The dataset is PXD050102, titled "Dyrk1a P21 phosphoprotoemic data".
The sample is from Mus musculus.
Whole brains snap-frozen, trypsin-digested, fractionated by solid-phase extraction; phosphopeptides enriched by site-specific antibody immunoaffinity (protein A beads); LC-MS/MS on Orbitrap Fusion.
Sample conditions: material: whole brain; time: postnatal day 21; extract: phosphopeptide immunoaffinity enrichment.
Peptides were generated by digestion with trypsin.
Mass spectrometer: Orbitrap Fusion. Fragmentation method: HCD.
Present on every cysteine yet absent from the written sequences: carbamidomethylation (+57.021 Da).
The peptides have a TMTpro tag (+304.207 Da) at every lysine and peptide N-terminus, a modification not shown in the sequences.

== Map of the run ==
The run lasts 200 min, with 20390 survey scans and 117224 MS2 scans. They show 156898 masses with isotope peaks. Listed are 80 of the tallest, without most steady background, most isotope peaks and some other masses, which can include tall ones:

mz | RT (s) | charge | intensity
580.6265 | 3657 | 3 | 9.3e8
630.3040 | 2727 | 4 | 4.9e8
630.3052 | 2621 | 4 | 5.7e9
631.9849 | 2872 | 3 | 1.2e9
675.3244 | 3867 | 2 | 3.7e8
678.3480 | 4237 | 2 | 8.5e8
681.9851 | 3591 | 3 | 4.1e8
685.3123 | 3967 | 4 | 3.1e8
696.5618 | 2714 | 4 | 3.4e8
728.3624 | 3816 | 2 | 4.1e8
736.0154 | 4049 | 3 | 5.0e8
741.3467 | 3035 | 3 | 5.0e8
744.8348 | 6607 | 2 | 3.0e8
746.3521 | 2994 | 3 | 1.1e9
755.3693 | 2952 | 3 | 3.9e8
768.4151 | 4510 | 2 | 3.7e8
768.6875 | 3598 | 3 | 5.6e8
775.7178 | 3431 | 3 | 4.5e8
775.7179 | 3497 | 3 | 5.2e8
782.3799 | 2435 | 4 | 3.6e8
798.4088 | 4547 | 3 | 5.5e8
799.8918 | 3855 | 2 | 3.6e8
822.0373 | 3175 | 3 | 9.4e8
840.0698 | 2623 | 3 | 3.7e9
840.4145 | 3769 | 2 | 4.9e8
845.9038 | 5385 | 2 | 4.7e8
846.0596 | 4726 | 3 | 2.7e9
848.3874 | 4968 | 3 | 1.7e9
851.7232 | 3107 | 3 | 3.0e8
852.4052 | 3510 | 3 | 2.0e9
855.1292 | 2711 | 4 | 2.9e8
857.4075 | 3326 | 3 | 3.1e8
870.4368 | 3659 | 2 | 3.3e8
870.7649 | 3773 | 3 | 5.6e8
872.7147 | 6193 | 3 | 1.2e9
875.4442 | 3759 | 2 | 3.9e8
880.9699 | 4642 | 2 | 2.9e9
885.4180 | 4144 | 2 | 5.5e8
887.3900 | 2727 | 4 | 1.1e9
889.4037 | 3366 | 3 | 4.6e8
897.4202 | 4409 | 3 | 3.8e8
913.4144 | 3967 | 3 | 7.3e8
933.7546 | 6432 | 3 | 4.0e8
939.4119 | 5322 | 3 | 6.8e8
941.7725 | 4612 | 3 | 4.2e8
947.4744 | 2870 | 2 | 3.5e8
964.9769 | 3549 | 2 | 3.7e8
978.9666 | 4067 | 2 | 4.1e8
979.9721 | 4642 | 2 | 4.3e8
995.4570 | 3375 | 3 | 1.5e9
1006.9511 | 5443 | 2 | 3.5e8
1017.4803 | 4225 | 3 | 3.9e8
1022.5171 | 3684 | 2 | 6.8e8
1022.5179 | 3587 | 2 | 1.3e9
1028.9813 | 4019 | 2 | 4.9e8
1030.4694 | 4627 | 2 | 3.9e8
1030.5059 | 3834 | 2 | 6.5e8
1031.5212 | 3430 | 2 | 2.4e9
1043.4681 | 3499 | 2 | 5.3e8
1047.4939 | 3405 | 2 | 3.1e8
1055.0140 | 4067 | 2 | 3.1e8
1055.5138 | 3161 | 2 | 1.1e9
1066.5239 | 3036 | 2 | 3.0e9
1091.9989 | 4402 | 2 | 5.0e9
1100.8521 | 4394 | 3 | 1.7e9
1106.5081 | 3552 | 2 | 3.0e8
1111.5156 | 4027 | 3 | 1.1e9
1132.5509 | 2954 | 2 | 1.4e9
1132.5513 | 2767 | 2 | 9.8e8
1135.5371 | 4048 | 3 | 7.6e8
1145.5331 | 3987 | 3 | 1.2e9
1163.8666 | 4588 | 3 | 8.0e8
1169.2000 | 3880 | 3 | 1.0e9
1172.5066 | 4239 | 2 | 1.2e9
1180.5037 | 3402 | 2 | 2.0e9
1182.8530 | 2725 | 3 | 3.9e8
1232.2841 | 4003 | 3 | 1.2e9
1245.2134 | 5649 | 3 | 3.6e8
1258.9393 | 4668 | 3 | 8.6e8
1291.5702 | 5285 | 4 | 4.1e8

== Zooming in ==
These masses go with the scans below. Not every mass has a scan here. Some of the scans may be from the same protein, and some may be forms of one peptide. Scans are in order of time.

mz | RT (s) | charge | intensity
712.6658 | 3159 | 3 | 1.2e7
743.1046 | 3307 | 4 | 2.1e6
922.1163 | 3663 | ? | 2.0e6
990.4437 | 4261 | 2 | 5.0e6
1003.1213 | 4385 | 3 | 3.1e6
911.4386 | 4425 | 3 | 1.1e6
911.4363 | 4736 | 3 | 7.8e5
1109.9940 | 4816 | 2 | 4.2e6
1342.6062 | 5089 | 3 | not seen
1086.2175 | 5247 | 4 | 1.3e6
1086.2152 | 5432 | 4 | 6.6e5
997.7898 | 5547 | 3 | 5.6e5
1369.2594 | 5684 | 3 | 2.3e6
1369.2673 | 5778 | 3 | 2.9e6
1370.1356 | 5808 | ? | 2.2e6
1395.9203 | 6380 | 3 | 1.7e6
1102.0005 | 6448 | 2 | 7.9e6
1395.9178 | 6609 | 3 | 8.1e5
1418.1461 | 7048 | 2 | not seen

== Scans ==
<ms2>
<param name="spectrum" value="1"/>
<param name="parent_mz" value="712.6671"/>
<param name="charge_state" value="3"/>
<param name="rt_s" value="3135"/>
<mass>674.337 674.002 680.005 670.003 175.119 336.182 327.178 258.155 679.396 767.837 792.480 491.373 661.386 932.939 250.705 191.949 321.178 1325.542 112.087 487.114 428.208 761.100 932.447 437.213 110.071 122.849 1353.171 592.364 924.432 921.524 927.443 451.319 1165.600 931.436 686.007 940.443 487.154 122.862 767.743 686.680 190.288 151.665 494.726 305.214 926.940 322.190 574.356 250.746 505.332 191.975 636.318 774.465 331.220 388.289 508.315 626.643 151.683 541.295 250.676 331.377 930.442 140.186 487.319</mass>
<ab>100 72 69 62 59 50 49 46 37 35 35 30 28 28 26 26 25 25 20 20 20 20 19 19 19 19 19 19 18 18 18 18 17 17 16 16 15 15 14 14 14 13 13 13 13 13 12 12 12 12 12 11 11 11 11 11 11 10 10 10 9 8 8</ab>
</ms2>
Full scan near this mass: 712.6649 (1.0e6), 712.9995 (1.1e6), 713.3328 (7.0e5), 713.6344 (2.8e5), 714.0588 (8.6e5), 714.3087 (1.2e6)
Annotation: y1 (175.119); y2 (331.220); y4++ (258.155); b2 (505.332); b3 (592.364); b4 (679.396); b5 (792.480); b6 (921.524); b8 (1165.600); y6-H3PO4++ (336.182); y8-H3PO4++ (437.213); y9-H3PO4++ (494.726); b2-H2O (487.319); b3-H2O (574.356); b4-H2O (661.386); b5-H2O (774.465); b15-H3PO4++ (932.447); precursor-H3PO4+++ (680.005); Imm-R-NH3 (112.087); intact tag (305.214)
Ranking:
1. SLSSLEEDSDSS[+79.9663]PSRR (80%)
2. SLSSLEEDSDS[+79.9663]SPSRR (15%)
Same sequence; the site is what is uncertain.
From: Protein bassoon (Bsn, O88737)

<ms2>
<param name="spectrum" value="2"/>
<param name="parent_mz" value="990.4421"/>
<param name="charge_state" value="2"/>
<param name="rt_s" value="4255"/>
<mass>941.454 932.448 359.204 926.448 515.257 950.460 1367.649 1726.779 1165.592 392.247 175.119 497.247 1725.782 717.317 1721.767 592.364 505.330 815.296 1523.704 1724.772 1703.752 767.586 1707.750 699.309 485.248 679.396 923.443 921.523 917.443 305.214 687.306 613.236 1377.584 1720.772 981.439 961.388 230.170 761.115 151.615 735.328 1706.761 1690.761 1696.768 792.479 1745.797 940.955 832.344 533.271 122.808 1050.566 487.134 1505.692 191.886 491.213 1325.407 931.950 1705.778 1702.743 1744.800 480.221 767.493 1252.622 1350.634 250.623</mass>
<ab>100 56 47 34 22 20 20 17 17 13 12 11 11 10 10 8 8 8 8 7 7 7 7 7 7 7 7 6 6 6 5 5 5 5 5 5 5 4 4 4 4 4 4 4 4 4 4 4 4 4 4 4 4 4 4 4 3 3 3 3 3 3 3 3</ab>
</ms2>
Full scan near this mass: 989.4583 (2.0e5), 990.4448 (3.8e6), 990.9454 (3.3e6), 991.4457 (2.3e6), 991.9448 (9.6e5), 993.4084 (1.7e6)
Annotation: y1 (175.119); y3 (359.204); y5 (613.236); y7 (815.296); b1 (392.247); b2 (505.330); b3 (592.364); b4 (679.396); b5 (792.479); b6 (921.523); b7 (1050.566); b8 (1165.592); b9 (1252.622); b10 (1367.649); y5-H3PO4 (515.257); y7-H3PO4 (717.317); y8-H3PO4 (832.344); y9-H3PO4 (961.388); y13-H3PO4 (1377.584); b12-H3PO4 (1523.704); precursor-H3PO4++ (941.454); precursor-H2O++ (981.439); intact tag (305.214)
Ranking:
1. SLSSLEEDSDSS[+79.9663]PSR (95%)
From: Protein bassoon (Bsn, O88737)

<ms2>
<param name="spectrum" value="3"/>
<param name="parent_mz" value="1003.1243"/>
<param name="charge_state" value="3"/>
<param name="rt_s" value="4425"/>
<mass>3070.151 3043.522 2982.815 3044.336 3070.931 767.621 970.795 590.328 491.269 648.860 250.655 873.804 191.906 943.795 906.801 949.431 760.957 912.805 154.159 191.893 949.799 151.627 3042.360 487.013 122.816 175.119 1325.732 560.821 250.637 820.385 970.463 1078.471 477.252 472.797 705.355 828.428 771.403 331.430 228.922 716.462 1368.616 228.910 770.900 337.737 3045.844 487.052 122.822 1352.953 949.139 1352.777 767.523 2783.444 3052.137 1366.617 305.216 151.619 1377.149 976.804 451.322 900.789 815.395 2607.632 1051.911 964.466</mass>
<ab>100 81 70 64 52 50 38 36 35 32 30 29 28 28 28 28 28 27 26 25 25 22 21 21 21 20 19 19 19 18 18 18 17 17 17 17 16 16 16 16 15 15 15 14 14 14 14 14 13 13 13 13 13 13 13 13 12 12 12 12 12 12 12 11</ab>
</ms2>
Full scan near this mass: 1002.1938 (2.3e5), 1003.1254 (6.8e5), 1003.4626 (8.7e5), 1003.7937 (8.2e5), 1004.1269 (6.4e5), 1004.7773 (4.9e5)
Annotation: y1 (175.119); y6 (590.328); y7 (705.355); y8 (820.385); y9 (949.431); y10 (1078.471); b5++ (472.797); precursor-H3PO4+++ (970.463); intact tag (305.216); precursor-H3PO4+++ M+1 (970.795)
Ranking:
1. RQILEM[+15.9949]S[+79.9663]AEEDNLEEDDTAVSGR (90%)
From: Protein bassoon (Bsn, O88737)

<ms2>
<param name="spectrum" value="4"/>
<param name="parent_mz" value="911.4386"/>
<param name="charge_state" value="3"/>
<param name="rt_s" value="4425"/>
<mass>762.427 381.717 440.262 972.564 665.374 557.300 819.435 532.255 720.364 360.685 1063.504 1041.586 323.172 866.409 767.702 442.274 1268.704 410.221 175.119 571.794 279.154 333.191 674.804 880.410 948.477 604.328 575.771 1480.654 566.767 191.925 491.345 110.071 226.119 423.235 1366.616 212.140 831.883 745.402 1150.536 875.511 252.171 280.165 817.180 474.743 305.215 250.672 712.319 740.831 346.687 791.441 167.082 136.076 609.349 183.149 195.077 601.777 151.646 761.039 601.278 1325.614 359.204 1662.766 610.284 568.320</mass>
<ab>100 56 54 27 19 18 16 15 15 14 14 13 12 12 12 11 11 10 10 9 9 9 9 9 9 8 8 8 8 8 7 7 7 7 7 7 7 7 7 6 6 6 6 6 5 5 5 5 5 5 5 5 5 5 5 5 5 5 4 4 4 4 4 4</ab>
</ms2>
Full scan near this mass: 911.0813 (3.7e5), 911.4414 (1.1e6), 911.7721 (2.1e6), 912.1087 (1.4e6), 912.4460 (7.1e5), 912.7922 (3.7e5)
Annotation: y1 (175.119); y4 (440.262); y5 (568.320); y6 (665.374); y6++ (333.191); y7 (762.427); y7++ (381.717); y8 (875.511); y9 (972.564); b1 (442.274); b2 (557.300); b2++ (279.154); b3 (720.364); b3++ (360.685); b4 (819.435); b4++ (410.221); b5 (948.477); b5++ (474.743); b6 (1063.504); b6++ (532.255); b7 (1150.536); b7++ (575.771); b9 (1366.616); b10++ (712.319); b11 (1480.654); b11++ (740.831); y4-NH3 (423.235); y7-NH3 (745.402); y10-H3PO4 (1041.586); y13-H3PO4 (1268.704); b7-H2O++ (566.767); b8-H2O++ (610.284); b9-H2O++ (674.804); b13-H3PO4 (1662.766); b13-H3PO4++ (831.883); b14-H3PO4++ (880.410); a4 (791.441); int PQ (226.119); int PPQ (323.172); Imm-H (110.071); Imm-Y (136.076); intact tag (305.215)
Ranking:
1. HDYVEDSSEGGLS[+79.9663]PLPPQPPAR (99%)
From: Protein bassoon (Bsn, O88737)

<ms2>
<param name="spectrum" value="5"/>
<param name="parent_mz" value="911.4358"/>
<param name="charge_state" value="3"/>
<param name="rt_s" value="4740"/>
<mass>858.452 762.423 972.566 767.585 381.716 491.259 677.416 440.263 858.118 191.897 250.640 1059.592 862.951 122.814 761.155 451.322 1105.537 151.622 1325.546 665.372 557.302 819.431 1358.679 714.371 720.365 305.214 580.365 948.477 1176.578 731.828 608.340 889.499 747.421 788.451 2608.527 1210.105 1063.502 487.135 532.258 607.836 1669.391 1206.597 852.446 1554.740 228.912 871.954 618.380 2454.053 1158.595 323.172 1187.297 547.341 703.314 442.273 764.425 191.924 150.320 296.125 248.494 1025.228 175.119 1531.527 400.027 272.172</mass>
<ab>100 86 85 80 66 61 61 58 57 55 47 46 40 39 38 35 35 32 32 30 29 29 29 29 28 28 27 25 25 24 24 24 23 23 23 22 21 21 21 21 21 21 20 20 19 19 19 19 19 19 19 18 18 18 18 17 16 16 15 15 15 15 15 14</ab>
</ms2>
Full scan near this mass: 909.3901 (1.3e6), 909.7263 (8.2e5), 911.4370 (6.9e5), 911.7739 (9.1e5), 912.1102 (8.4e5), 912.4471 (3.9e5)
Same precursor as scan 4, but 5 min later. A modification may sit on another residue here, which would move the fragments between the two sites. The peaks in common include scan 4's b6, b6++, y1, y4, y6, y7, y7++ and y9.
Annotation: y1 (175.119); y4 (440.263); y6 (665.372); y7 (762.423); y7++ (381.716); y9 (972.566); y10 (1059.592); b1 (442.273); b2 (557.302); b3 (720.365); b4 (819.431); b5 (948.477); b6 (1063.502); b6++ (532.258); b10-H3PO4++ (703.314); b11-H3PO4++ (731.828); int PPQ (323.172); int PQPPA (491.259); intact tag (305.214)
Ranking:
1. HDYVEDS[+79.9663]SEGGLSPLPPQPPAR (55%)
2. HDYVEDSS[+79.9663]EGGLSPLPPQPPAR (45%)
Same sequence; the site is what is uncertain.
From: Protein bassoon (Bsn, O88737)

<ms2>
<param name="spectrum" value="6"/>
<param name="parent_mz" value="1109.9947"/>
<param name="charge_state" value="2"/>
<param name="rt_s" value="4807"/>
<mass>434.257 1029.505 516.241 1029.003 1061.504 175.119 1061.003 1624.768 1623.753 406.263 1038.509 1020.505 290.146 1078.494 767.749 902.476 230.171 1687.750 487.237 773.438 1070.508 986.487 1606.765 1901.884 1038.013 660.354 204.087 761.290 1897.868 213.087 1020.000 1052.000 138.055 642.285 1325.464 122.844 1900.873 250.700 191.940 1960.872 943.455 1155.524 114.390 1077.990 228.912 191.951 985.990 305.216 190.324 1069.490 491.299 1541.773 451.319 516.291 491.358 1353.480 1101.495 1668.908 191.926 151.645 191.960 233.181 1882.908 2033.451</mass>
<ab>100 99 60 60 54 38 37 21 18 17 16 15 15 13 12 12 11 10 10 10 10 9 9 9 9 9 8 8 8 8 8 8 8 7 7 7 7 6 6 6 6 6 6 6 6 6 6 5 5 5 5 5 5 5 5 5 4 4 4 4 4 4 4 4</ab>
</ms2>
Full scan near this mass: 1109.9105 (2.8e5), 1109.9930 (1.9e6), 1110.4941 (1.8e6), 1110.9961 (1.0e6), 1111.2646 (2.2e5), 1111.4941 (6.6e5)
Annotation: y1 (175.119); y2 (290.146); y4 (516.241); b1 (434.257); b3 (660.354); b4 (773.438); b5 (902.476); y6-H3PO4 (642.285); y9-H3PO4 (943.455); y15-H3PO4 (1687.750); a1 (406.263); precursor-H3PO4++ (1061.003); precursor-CH4SO++ (1077.990); intact tag (305.216); precursor-H3PO4++ M+1 (1061.504); precursor-CH4SO++ M+1 (1078.494)
Ranking:
1. EPELEM[+15.9949]ESLTGS[+79.9663]PEDR (90%)
From: Protein bassoon (Bsn, O88737)

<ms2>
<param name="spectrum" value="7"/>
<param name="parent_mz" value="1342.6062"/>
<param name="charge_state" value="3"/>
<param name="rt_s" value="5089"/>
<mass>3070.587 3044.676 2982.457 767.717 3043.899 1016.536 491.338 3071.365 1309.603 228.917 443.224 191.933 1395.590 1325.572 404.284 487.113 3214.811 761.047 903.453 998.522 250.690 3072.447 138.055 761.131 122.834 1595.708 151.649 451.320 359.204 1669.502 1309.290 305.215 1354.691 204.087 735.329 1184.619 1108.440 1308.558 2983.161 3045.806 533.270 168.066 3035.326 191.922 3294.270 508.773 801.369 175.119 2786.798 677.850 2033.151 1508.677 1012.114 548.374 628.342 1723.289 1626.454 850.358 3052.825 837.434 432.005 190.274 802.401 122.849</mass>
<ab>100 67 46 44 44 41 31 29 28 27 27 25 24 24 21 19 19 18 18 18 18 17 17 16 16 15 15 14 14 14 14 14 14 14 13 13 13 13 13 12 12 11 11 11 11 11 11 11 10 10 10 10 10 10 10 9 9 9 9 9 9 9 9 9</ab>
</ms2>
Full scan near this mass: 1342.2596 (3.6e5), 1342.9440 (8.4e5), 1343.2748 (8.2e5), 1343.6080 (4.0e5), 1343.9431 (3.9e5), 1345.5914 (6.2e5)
Annotation: y1 (175.119); y3 (359.204); y5 (533.270); y7 (735.329); y8 (850.358); y10 (1108.440); y12 (1308.558); y13 (1395.590); y14 (1508.677); y15 (1595.708); b3 (628.342); b5 (802.401); b6 (903.453); b7 (1016.536); b7++ (508.773); b9 (1184.619); b6-H2O++ (443.224); b7-H2O (998.522); b11-H3PO4 (1354.691); b11-H3PO4++ (677.850); intact tag (305.215)
Ranking:
1. GEHSSTLPAST[+79.9663]PSYTSGTSPTSLSSLEEDSDSSPSR (60%)
2. GEHSSTLPAS[+79.9663]TPSYTSGTSPTSLSSLEEDSDSSPSR (20%)
Same sequence; the site is what is uncertain.
From: Protein bassoon (Bsn, O88737), if the peptide is right

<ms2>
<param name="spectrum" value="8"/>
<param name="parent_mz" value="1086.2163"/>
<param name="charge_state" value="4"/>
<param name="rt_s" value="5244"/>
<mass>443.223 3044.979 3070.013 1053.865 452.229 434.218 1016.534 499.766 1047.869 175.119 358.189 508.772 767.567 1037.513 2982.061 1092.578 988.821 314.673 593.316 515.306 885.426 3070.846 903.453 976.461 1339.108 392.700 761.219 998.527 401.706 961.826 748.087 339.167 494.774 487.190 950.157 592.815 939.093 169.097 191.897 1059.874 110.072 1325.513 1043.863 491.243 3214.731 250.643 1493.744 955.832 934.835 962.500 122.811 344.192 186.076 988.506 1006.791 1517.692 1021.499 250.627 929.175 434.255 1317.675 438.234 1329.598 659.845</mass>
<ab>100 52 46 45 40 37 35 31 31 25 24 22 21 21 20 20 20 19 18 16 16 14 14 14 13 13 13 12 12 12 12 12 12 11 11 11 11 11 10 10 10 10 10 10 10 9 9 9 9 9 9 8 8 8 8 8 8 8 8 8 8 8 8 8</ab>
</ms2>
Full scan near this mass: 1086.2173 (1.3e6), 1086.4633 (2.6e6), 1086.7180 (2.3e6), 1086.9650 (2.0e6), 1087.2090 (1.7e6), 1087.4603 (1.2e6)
Annotation: nothing assigned
Ranking: none found

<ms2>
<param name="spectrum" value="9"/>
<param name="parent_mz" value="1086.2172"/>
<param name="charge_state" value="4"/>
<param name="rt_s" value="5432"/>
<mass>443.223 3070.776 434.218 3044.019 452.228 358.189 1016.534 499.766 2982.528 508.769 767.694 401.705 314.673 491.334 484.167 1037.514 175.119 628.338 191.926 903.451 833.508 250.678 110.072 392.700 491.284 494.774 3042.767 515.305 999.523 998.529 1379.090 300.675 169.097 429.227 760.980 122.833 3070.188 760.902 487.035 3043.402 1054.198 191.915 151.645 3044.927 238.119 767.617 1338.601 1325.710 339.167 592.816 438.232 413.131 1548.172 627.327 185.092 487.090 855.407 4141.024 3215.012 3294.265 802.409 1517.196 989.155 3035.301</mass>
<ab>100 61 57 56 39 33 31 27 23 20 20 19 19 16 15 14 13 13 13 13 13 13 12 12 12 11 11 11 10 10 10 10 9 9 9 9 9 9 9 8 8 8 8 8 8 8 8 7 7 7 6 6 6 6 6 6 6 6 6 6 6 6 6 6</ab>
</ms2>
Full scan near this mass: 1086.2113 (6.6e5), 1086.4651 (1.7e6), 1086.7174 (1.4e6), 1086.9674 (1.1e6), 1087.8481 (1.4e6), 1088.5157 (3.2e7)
Annotation: y1 (175.119); y4 (515.305); b2 (491.284); b3 (628.338); b3++ (314.673); b4++ (358.189); b5 (802.409); b5++ (401.705); b6 (903.451); b6++ (452.228); b7 (1016.534); b7++ (508.769); b9++ (592.816); b5-H2O++ (392.700); b6-H2O++ (443.223); b7-H2O (998.529); b7-H2O++ (499.766); b10-H3PO4++ (627.327); int PA (169.097); int PS (185.092); Imm-H (110.072)
Ranking:
1. GEHSSTLPAS[+79.9663]T[+79.9663]PSYTSGTS[+79.9663]PTSLSSLEEDSDSSPSRR (10%)
2. GEHSSTLPAS[+79.9663]T[+79.9663]PSYTSGTSPTSLSSLEEDSDSS[+79.9663]PSRR (10%)
3. GEHSSTLPAS[+79.9663]T[+79.9663]PSYTSGTSPTSLSSLEEDS[+79.9663]DSSPSRR (5%)
Same sequence; the site is what is uncertain.
From: Protein bassoon (Bsn, O88737), if the peptide is right

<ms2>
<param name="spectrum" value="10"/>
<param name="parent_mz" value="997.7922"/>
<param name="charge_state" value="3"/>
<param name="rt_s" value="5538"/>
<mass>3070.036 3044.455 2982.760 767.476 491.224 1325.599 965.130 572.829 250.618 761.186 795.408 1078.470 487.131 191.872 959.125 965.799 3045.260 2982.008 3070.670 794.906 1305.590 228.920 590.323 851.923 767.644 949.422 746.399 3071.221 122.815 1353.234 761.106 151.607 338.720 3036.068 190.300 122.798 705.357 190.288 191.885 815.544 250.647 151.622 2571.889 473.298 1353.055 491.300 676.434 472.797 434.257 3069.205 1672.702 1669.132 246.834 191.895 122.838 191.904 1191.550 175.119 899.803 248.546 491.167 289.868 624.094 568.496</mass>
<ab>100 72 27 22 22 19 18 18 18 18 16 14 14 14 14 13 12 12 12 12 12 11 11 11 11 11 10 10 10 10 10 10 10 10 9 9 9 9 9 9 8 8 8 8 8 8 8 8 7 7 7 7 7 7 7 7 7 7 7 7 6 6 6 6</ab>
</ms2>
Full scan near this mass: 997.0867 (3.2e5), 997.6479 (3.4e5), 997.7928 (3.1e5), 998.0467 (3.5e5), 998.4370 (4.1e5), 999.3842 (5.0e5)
Against scan 3, this peptide measures about 16.00 Da lighter. Shared peaks include scan 3's b5++, y1, y6, y7, y9 and y10.
Annotation: y1 (175.119); y6 (590.323); y7 (705.357); y9 (949.422); y10 (1078.470); y11 (1191.550); y12 (1305.590); b4 (815.544); b5++ (472.797); b7-H3PO4++ (572.829); b11-H3PO4++ (794.906); b12-H3PO4++ (851.923); precursor-H3PO4+++ (965.130); b5++ M+1 (473.298); b11-H3PO4++ M+1 (795.408)
Ranking:
1. RQILEMS[+79.9663]AEEDNLEEDDTAVSGR (90%)
From: Protein bassoon (Bsn, O88737)

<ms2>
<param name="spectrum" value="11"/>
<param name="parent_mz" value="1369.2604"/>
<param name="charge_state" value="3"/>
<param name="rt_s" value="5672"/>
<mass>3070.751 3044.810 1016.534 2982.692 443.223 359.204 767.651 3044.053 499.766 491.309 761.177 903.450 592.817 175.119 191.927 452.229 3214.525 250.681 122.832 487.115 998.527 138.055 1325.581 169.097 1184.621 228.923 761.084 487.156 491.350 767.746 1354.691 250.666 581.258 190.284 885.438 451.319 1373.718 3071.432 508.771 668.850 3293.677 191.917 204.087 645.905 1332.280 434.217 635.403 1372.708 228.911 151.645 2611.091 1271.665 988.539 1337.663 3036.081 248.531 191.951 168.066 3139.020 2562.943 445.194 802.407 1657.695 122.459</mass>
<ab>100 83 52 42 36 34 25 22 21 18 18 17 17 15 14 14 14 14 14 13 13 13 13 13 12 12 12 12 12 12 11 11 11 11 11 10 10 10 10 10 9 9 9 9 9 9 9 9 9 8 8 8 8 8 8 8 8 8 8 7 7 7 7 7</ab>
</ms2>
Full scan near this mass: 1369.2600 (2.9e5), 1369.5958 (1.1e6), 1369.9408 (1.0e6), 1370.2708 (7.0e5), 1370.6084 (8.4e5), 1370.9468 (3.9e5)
Annotation: y1 (175.119); y3 (359.204); b5 (802.407); b6 (903.450); b6++ (452.229); b7 (1016.534); b7++ (508.771); b9 (1184.621); b9++ (592.817); b10 (1271.665); b11 (1372.708); b6-H2O (885.438); b6-H2O++ (443.223); b7-H2O (998.527); b7-H2O++ (499.766); b11-H2O (1354.691); a7 (988.539); b11 M+1 (1373.718)
Ranking:
1. GEHSSTLPASTPS[+79.9663]YTSGTSPTSLSSLEEDSDSS[+79.9663]PSR (15%)
2. GEHSSTLPASTPSY[+79.9663]TSGTSPTSLSSLEEDSDSS[+79.9663]PSR (5%)
3. GEHSSTLPASTPS[+79.9663]YTSGTSPTSLSSLEEDS[+79.9663]DSSPSR (5%)
Same sequence; the site is what is uncertain.
From: Protein bassoon (Bsn, O88737), if the peptide is right

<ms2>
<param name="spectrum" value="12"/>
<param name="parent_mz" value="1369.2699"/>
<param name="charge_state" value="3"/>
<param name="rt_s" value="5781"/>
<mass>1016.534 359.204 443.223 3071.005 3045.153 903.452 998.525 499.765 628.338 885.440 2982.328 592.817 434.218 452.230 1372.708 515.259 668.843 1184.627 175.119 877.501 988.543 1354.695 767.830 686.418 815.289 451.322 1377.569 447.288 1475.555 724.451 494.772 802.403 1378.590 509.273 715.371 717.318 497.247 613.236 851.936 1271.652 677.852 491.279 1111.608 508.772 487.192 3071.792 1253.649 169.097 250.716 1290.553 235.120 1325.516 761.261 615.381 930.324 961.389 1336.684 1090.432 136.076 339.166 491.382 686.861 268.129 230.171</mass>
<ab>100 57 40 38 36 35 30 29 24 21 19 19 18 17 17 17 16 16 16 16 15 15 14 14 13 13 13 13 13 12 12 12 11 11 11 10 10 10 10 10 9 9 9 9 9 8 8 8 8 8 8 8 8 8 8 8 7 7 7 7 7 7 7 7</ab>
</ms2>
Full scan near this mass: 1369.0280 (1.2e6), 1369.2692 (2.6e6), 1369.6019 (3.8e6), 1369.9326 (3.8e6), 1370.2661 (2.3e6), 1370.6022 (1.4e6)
Relative to scan 2, the neutral mass is about 2125.92 Da heavier. The peaks in common include scan 2's y1, y3, y5 and y7.
Annotation: y1 (175.119); y3 (359.204); y5 (613.236); y7 (815.289); y8 (930.324); y13 (1475.555); b2 (491.279); b3 (628.338); b4 (715.371); b5 (802.403); b6 (903.452); b6++ (452.230); b7 (1016.534); b7++ (508.772); b9 (1184.627); b9++ (592.817); b10 (1271.652); b11 (1372.708); b11++ (686.861); y5-H3PO4 (515.259); y7-H3PO4 (717.318); y9-H3PO4 (961.389); y10-H3PO4 (1090.432); y12-H3PO4 (1290.553); y13-H3PO4 (1377.569); b6-H2O (885.440); b6-H2O++ (443.223); b7-H2O (998.525); b7-H2O++ (499.765); b10-H2O (1253.649); b11-H2O (1354.695); b11-H2O++ (677.852); a7 (988.543); int PA (169.097); Imm-Y (136.076); b7++ M+1 (509.273)
Ranking:
1. GEHSSTLPASTPS[+79.9663]YTSGTSPTSLSSLEEDSDSS[+79.9663]PSR (50%)
2. GEHSSTLPASTPSYTSGTS[+79.9663]PTSLSSLEEDSDS[+79.9663]SPSR (20%)
3. GEHSSTLPASTPSYTS[+79.9663]GTSPTSLSSLEEDSDS[+79.9663]SPSR (5%)
4. GEHSSTLPASTPS[+79.9663]YTSGTSPTSLSSLEEDSDS[+79.9663]SPSR (5%)
Same sequence; the site is what is uncertain.
From: Protein bassoon (Bsn, O88737), if the peptide is right

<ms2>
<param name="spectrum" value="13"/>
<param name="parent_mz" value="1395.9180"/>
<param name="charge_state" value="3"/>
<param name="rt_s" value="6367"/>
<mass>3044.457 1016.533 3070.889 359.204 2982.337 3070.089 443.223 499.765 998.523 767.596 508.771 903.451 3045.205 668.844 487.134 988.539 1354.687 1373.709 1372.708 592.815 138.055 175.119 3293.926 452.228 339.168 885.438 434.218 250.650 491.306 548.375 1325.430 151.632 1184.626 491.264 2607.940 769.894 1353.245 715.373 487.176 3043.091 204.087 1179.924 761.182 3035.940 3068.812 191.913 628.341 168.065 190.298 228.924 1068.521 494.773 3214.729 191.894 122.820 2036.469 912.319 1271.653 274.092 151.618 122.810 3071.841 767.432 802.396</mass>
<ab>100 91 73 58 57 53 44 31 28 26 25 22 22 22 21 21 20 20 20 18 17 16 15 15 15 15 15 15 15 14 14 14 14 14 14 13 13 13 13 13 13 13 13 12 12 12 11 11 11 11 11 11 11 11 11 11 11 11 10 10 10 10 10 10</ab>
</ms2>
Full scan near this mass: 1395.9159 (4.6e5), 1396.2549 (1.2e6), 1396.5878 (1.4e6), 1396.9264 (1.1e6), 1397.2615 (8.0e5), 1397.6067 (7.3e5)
Annotation: y1 (175.119); y3 (359.204); b3 (628.341); b4 (715.373); b5 (802.396); b6 (903.451); b6++ (452.228); b7 (1016.533); b7++ (508.771); b9 (1184.626); b9++ (592.815); b10 (1271.653); b11 (1372.708); y8-H2O (912.319); b6-H2O (885.438); b6-H2O++ (443.223); b7-H2O (998.523); b7-H2O++ (499.765); b11-H2O (1354.687); b13-H2O++ (769.894); a7 (988.539); b11 M+1 (1373.709)
Ranking:
1. GEHSSTLPASTPSYT[+79.9663]S[+79.9663]GTSPTSLSSLEEDSDSS[+79.9663]PSR (20%)
2. GEHSSTLPASTPSY[+79.9663]TS[+79.9663]GTSPTSLSSLEEDSDSS[+79.9663]PSR (15%)
3. GEHSSTLPASTPSY[+79.9663]T[+79.9663]SGTSPTSLSSLEEDSDSS[+79.9663]PSR (10%)
4. GEHSSTLPASTPS[+79.9663]YT[+79.9663]S[+79.9663]GTSPTSLSSLEEDSDSSPSR (5%)
Same sequence; the site is what is uncertain.
From: Protein bassoon (Bsn, O88737), if the peptide is right

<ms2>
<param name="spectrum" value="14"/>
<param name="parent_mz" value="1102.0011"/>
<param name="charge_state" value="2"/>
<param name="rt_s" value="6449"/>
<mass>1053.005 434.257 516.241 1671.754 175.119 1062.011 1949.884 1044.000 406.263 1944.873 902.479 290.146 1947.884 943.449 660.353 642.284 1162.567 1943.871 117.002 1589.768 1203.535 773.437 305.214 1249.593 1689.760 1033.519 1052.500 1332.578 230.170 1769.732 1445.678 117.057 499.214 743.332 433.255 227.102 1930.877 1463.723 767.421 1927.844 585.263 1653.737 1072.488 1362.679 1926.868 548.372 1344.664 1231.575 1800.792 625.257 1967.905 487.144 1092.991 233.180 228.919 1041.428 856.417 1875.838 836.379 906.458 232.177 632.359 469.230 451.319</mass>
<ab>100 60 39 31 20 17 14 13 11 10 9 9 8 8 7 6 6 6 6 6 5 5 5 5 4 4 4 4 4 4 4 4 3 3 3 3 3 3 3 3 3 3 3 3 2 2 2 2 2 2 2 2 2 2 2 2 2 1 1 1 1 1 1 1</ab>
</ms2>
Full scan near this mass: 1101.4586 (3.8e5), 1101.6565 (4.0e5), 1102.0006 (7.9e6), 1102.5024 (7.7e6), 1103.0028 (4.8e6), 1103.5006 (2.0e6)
Relative to scan 6, this peptide measures about 15.99 Da lighter. The peaks in common include that scan's b1, b3, b4, b5, y1, y2 and y4.
Annotation: y1 (175.119); y2 (290.146); y4 (516.241); y9 (1041.428); y15 (1769.732); b1 (434.257); b3 (660.353); b4 (773.437); b5 (902.479); b6 (1033.519); b7 (1162.567); b8 (1249.593); b9 (1362.679); b10 (1463.723); y4-NH3 (499.214); y5-H3PO4 (585.263); y6-H3PO4 (642.284); y7-H3PO4 (743.332); y8-H3PO4 (856.417); y9-H3PO4 (943.449); y10-H3PO4 (1072.488); y11-H3PO4 (1203.535); y12-H3PO4 (1332.578); y15-H3PO4 (1671.754); y15-H3PO4++ (836.379); b8-H2O (1231.575); b9-H2O (1344.664); b12-H3PO4 (1589.768); b15-H3PO4 (1930.877); a1 (406.263); a3 (632.359); precursor-H3PO4++ (1053.005); precursor-H2O++ (1092.991); int PE (227.102); int PELE (469.230); intact tag (305.214)
Ranking:
1. EPELEMESLTGS[+79.9663]PEDR (99%)
From: Protein bassoon (Bsn, O88737)

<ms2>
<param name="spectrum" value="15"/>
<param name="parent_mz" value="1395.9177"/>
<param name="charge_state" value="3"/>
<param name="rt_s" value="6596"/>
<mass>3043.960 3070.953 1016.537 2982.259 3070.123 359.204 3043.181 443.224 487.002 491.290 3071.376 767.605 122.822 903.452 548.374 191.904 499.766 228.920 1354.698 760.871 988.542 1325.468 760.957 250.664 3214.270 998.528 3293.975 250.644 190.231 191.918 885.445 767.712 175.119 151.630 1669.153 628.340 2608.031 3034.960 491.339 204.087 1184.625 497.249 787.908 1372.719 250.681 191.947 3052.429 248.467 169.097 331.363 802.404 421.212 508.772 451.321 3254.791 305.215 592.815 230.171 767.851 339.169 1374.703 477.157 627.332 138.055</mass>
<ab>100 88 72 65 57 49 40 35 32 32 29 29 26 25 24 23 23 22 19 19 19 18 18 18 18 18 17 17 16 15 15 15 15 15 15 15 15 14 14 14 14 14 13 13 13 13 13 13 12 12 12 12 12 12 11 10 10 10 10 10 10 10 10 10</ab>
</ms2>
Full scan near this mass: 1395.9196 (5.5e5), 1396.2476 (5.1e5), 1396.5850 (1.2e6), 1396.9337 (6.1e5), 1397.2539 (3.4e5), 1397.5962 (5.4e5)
Annotation: y1 (175.119); y3 (359.204); b3 (628.340); b5 (802.404); b6 (903.452); b7 (1016.537); b7++ (508.772); b9 (1184.625); b9++ (592.815); b11 (1372.719); b6-H2O (885.445); b6-H2O++ (443.224); b7-H2O (998.528); b7-H2O++ (499.766); b10-H2O++ (627.332); b11-H2O (1354.698); a7 (988.542); intact tag (305.215)
Ranking:
1. GEHSSTLPASTPS[+79.9663]YT[+79.9663]SGTSPTSLSSLEEDSDSS[+79.9663]PSR (15%)
2. GEHSSTLPASTPS[+79.9663]Y[+79.9663]TSGTSPTSLSSLEEDSDSS[+79.9663]PSR (10%)
3. GEHSSTLPASTPSY[+79.9663]T[+79.9663]SGTSPTSLSSLEEDSDSS[+79.9663]PSR (5%)
Same sequence; the site is what is uncertain.
From: Protein bassoon (Bsn, O88737), if the peptide is right

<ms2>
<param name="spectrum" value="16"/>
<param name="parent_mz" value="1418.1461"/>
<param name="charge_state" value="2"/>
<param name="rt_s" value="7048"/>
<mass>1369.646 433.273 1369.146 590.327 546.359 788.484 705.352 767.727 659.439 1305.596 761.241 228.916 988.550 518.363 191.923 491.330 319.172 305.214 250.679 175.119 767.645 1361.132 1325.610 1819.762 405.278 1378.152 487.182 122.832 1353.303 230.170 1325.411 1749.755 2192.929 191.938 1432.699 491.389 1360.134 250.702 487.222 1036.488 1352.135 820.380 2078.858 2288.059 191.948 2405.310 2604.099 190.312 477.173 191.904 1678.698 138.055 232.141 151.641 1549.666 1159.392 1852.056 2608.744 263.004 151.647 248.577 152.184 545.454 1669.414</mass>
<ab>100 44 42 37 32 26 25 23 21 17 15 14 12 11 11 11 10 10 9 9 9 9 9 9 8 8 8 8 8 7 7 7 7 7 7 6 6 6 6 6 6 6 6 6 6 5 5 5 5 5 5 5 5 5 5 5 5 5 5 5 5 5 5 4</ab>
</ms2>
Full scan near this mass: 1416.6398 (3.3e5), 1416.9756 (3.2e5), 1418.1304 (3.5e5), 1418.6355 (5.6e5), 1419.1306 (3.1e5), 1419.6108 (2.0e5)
Compared with scan 10, this peptide measures about 156.08 Da lighter. Shared peaks include scan 10's y1, y6, y7 and y12.
Annotation: y1 (175.119); y2 (232.141); y3 (319.172); y6 (590.327); y7 (705.352); y8 (820.380); y12 (1305.596); y14 (1549.666); y15 (1678.698); y16 (1749.755); b1 (433.273); b2 (546.359); b3 (659.439); b4 (788.484); b20 (2604.099); y19-H3PO4 (2078.858); b6-H3PO4 (988.550); b10-H3PO4 (1432.699); a1 (405.278); a2 (518.363); precursor-H3PO4++ (1369.146); intact tag (305.214); precursor-H3PO4++ M+1 (1369.646)
Ranking:
1. QILEMS[+79.9663]AEEDNLEEDDTAVSGR (90%)
From: Protein bassoon (Bsn, O88737)

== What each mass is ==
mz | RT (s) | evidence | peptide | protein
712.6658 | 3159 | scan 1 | SLSSLEEDSDSS[+79.9663]PSRR (site uncertain) | Bsn
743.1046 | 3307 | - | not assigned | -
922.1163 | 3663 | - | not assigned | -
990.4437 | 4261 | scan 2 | SLSSLEEDSDSS[+79.9663]PSR | Bsn
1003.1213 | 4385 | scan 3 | RQILEM[+15.9949]S[+79.9663]AEEDNLEEDDTAVSGR | Bsn
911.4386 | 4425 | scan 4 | HDYVEDSSEGGLS[+79.9663]PLPPQPPAR | Bsn
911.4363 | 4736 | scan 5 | HDYVEDS[+79.9663]SEGGLSPLPPQPPAR (site uncertain) | Bsn
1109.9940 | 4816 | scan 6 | EPELEM[+15.9949]ESLTGS[+79.9663]PEDR | Bsn
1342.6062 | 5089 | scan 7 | GEHSSTLPAST[+79.9663]PSYTSGTSPTSLSSLEEDSDSSPSR (uncertain) | Bsn, if the peptide is right
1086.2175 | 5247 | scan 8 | not assigned | -
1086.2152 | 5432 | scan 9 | GEHSSTLPAS[+79.9663]T[+79.9663]PSYTSGTS[+79.9663]PTSLSSLEEDSDSSPSRR (only a guess) | Bsn, if the peptide is right
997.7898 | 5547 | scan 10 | RQILEMS[+79.9663]AEEDNLEEDDTAVSGR | Bsn
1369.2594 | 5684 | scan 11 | GEHSSTLPASTPS[+79.9663]YTSGTSPTSLSSLEEDSDSS[+79.9663]PSR (only a guess) | Bsn, if the peptide is right
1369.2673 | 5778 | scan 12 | GEHSSTLPASTPS[+79.9663]YTSGTSPTSLSSLEEDSDSS[+79.9663]PSR (uncertain) | Bsn, if the peptide is right
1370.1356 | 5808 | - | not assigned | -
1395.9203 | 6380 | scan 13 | GEHSSTLPASTPSYT[+79.9663]S[+79.9663]GTSPTSLSSLEEDSDSS[+79.9663]PSR (only a guess) | Bsn, if the peptide is right
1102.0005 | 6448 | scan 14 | EPELEMESLTGS[+79.9663]PEDR | Bsn
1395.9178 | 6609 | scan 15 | GEHSSTLPASTPS[+79.9663]YT[+79.9663]SGTSPTSLSSLEEDSDSS[+79.9663]PSR (only a guess) | Bsn, if the peptide is right
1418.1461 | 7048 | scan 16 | QILEMS[+79.9663]AEEDNLEEDDTAVSGR | Bsn

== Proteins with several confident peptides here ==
- Scans 1, 2, 3, 4, 5, 6, 10, 14 and 16: 6 peptides of Protein bassoon (Bsn, O88737). These scans cover residues 827-848, 859-881, 969-984 and 1008-1023 of its 3942 residues. Scans 7, 9, 11, 12, 13 and 15 may belong here too.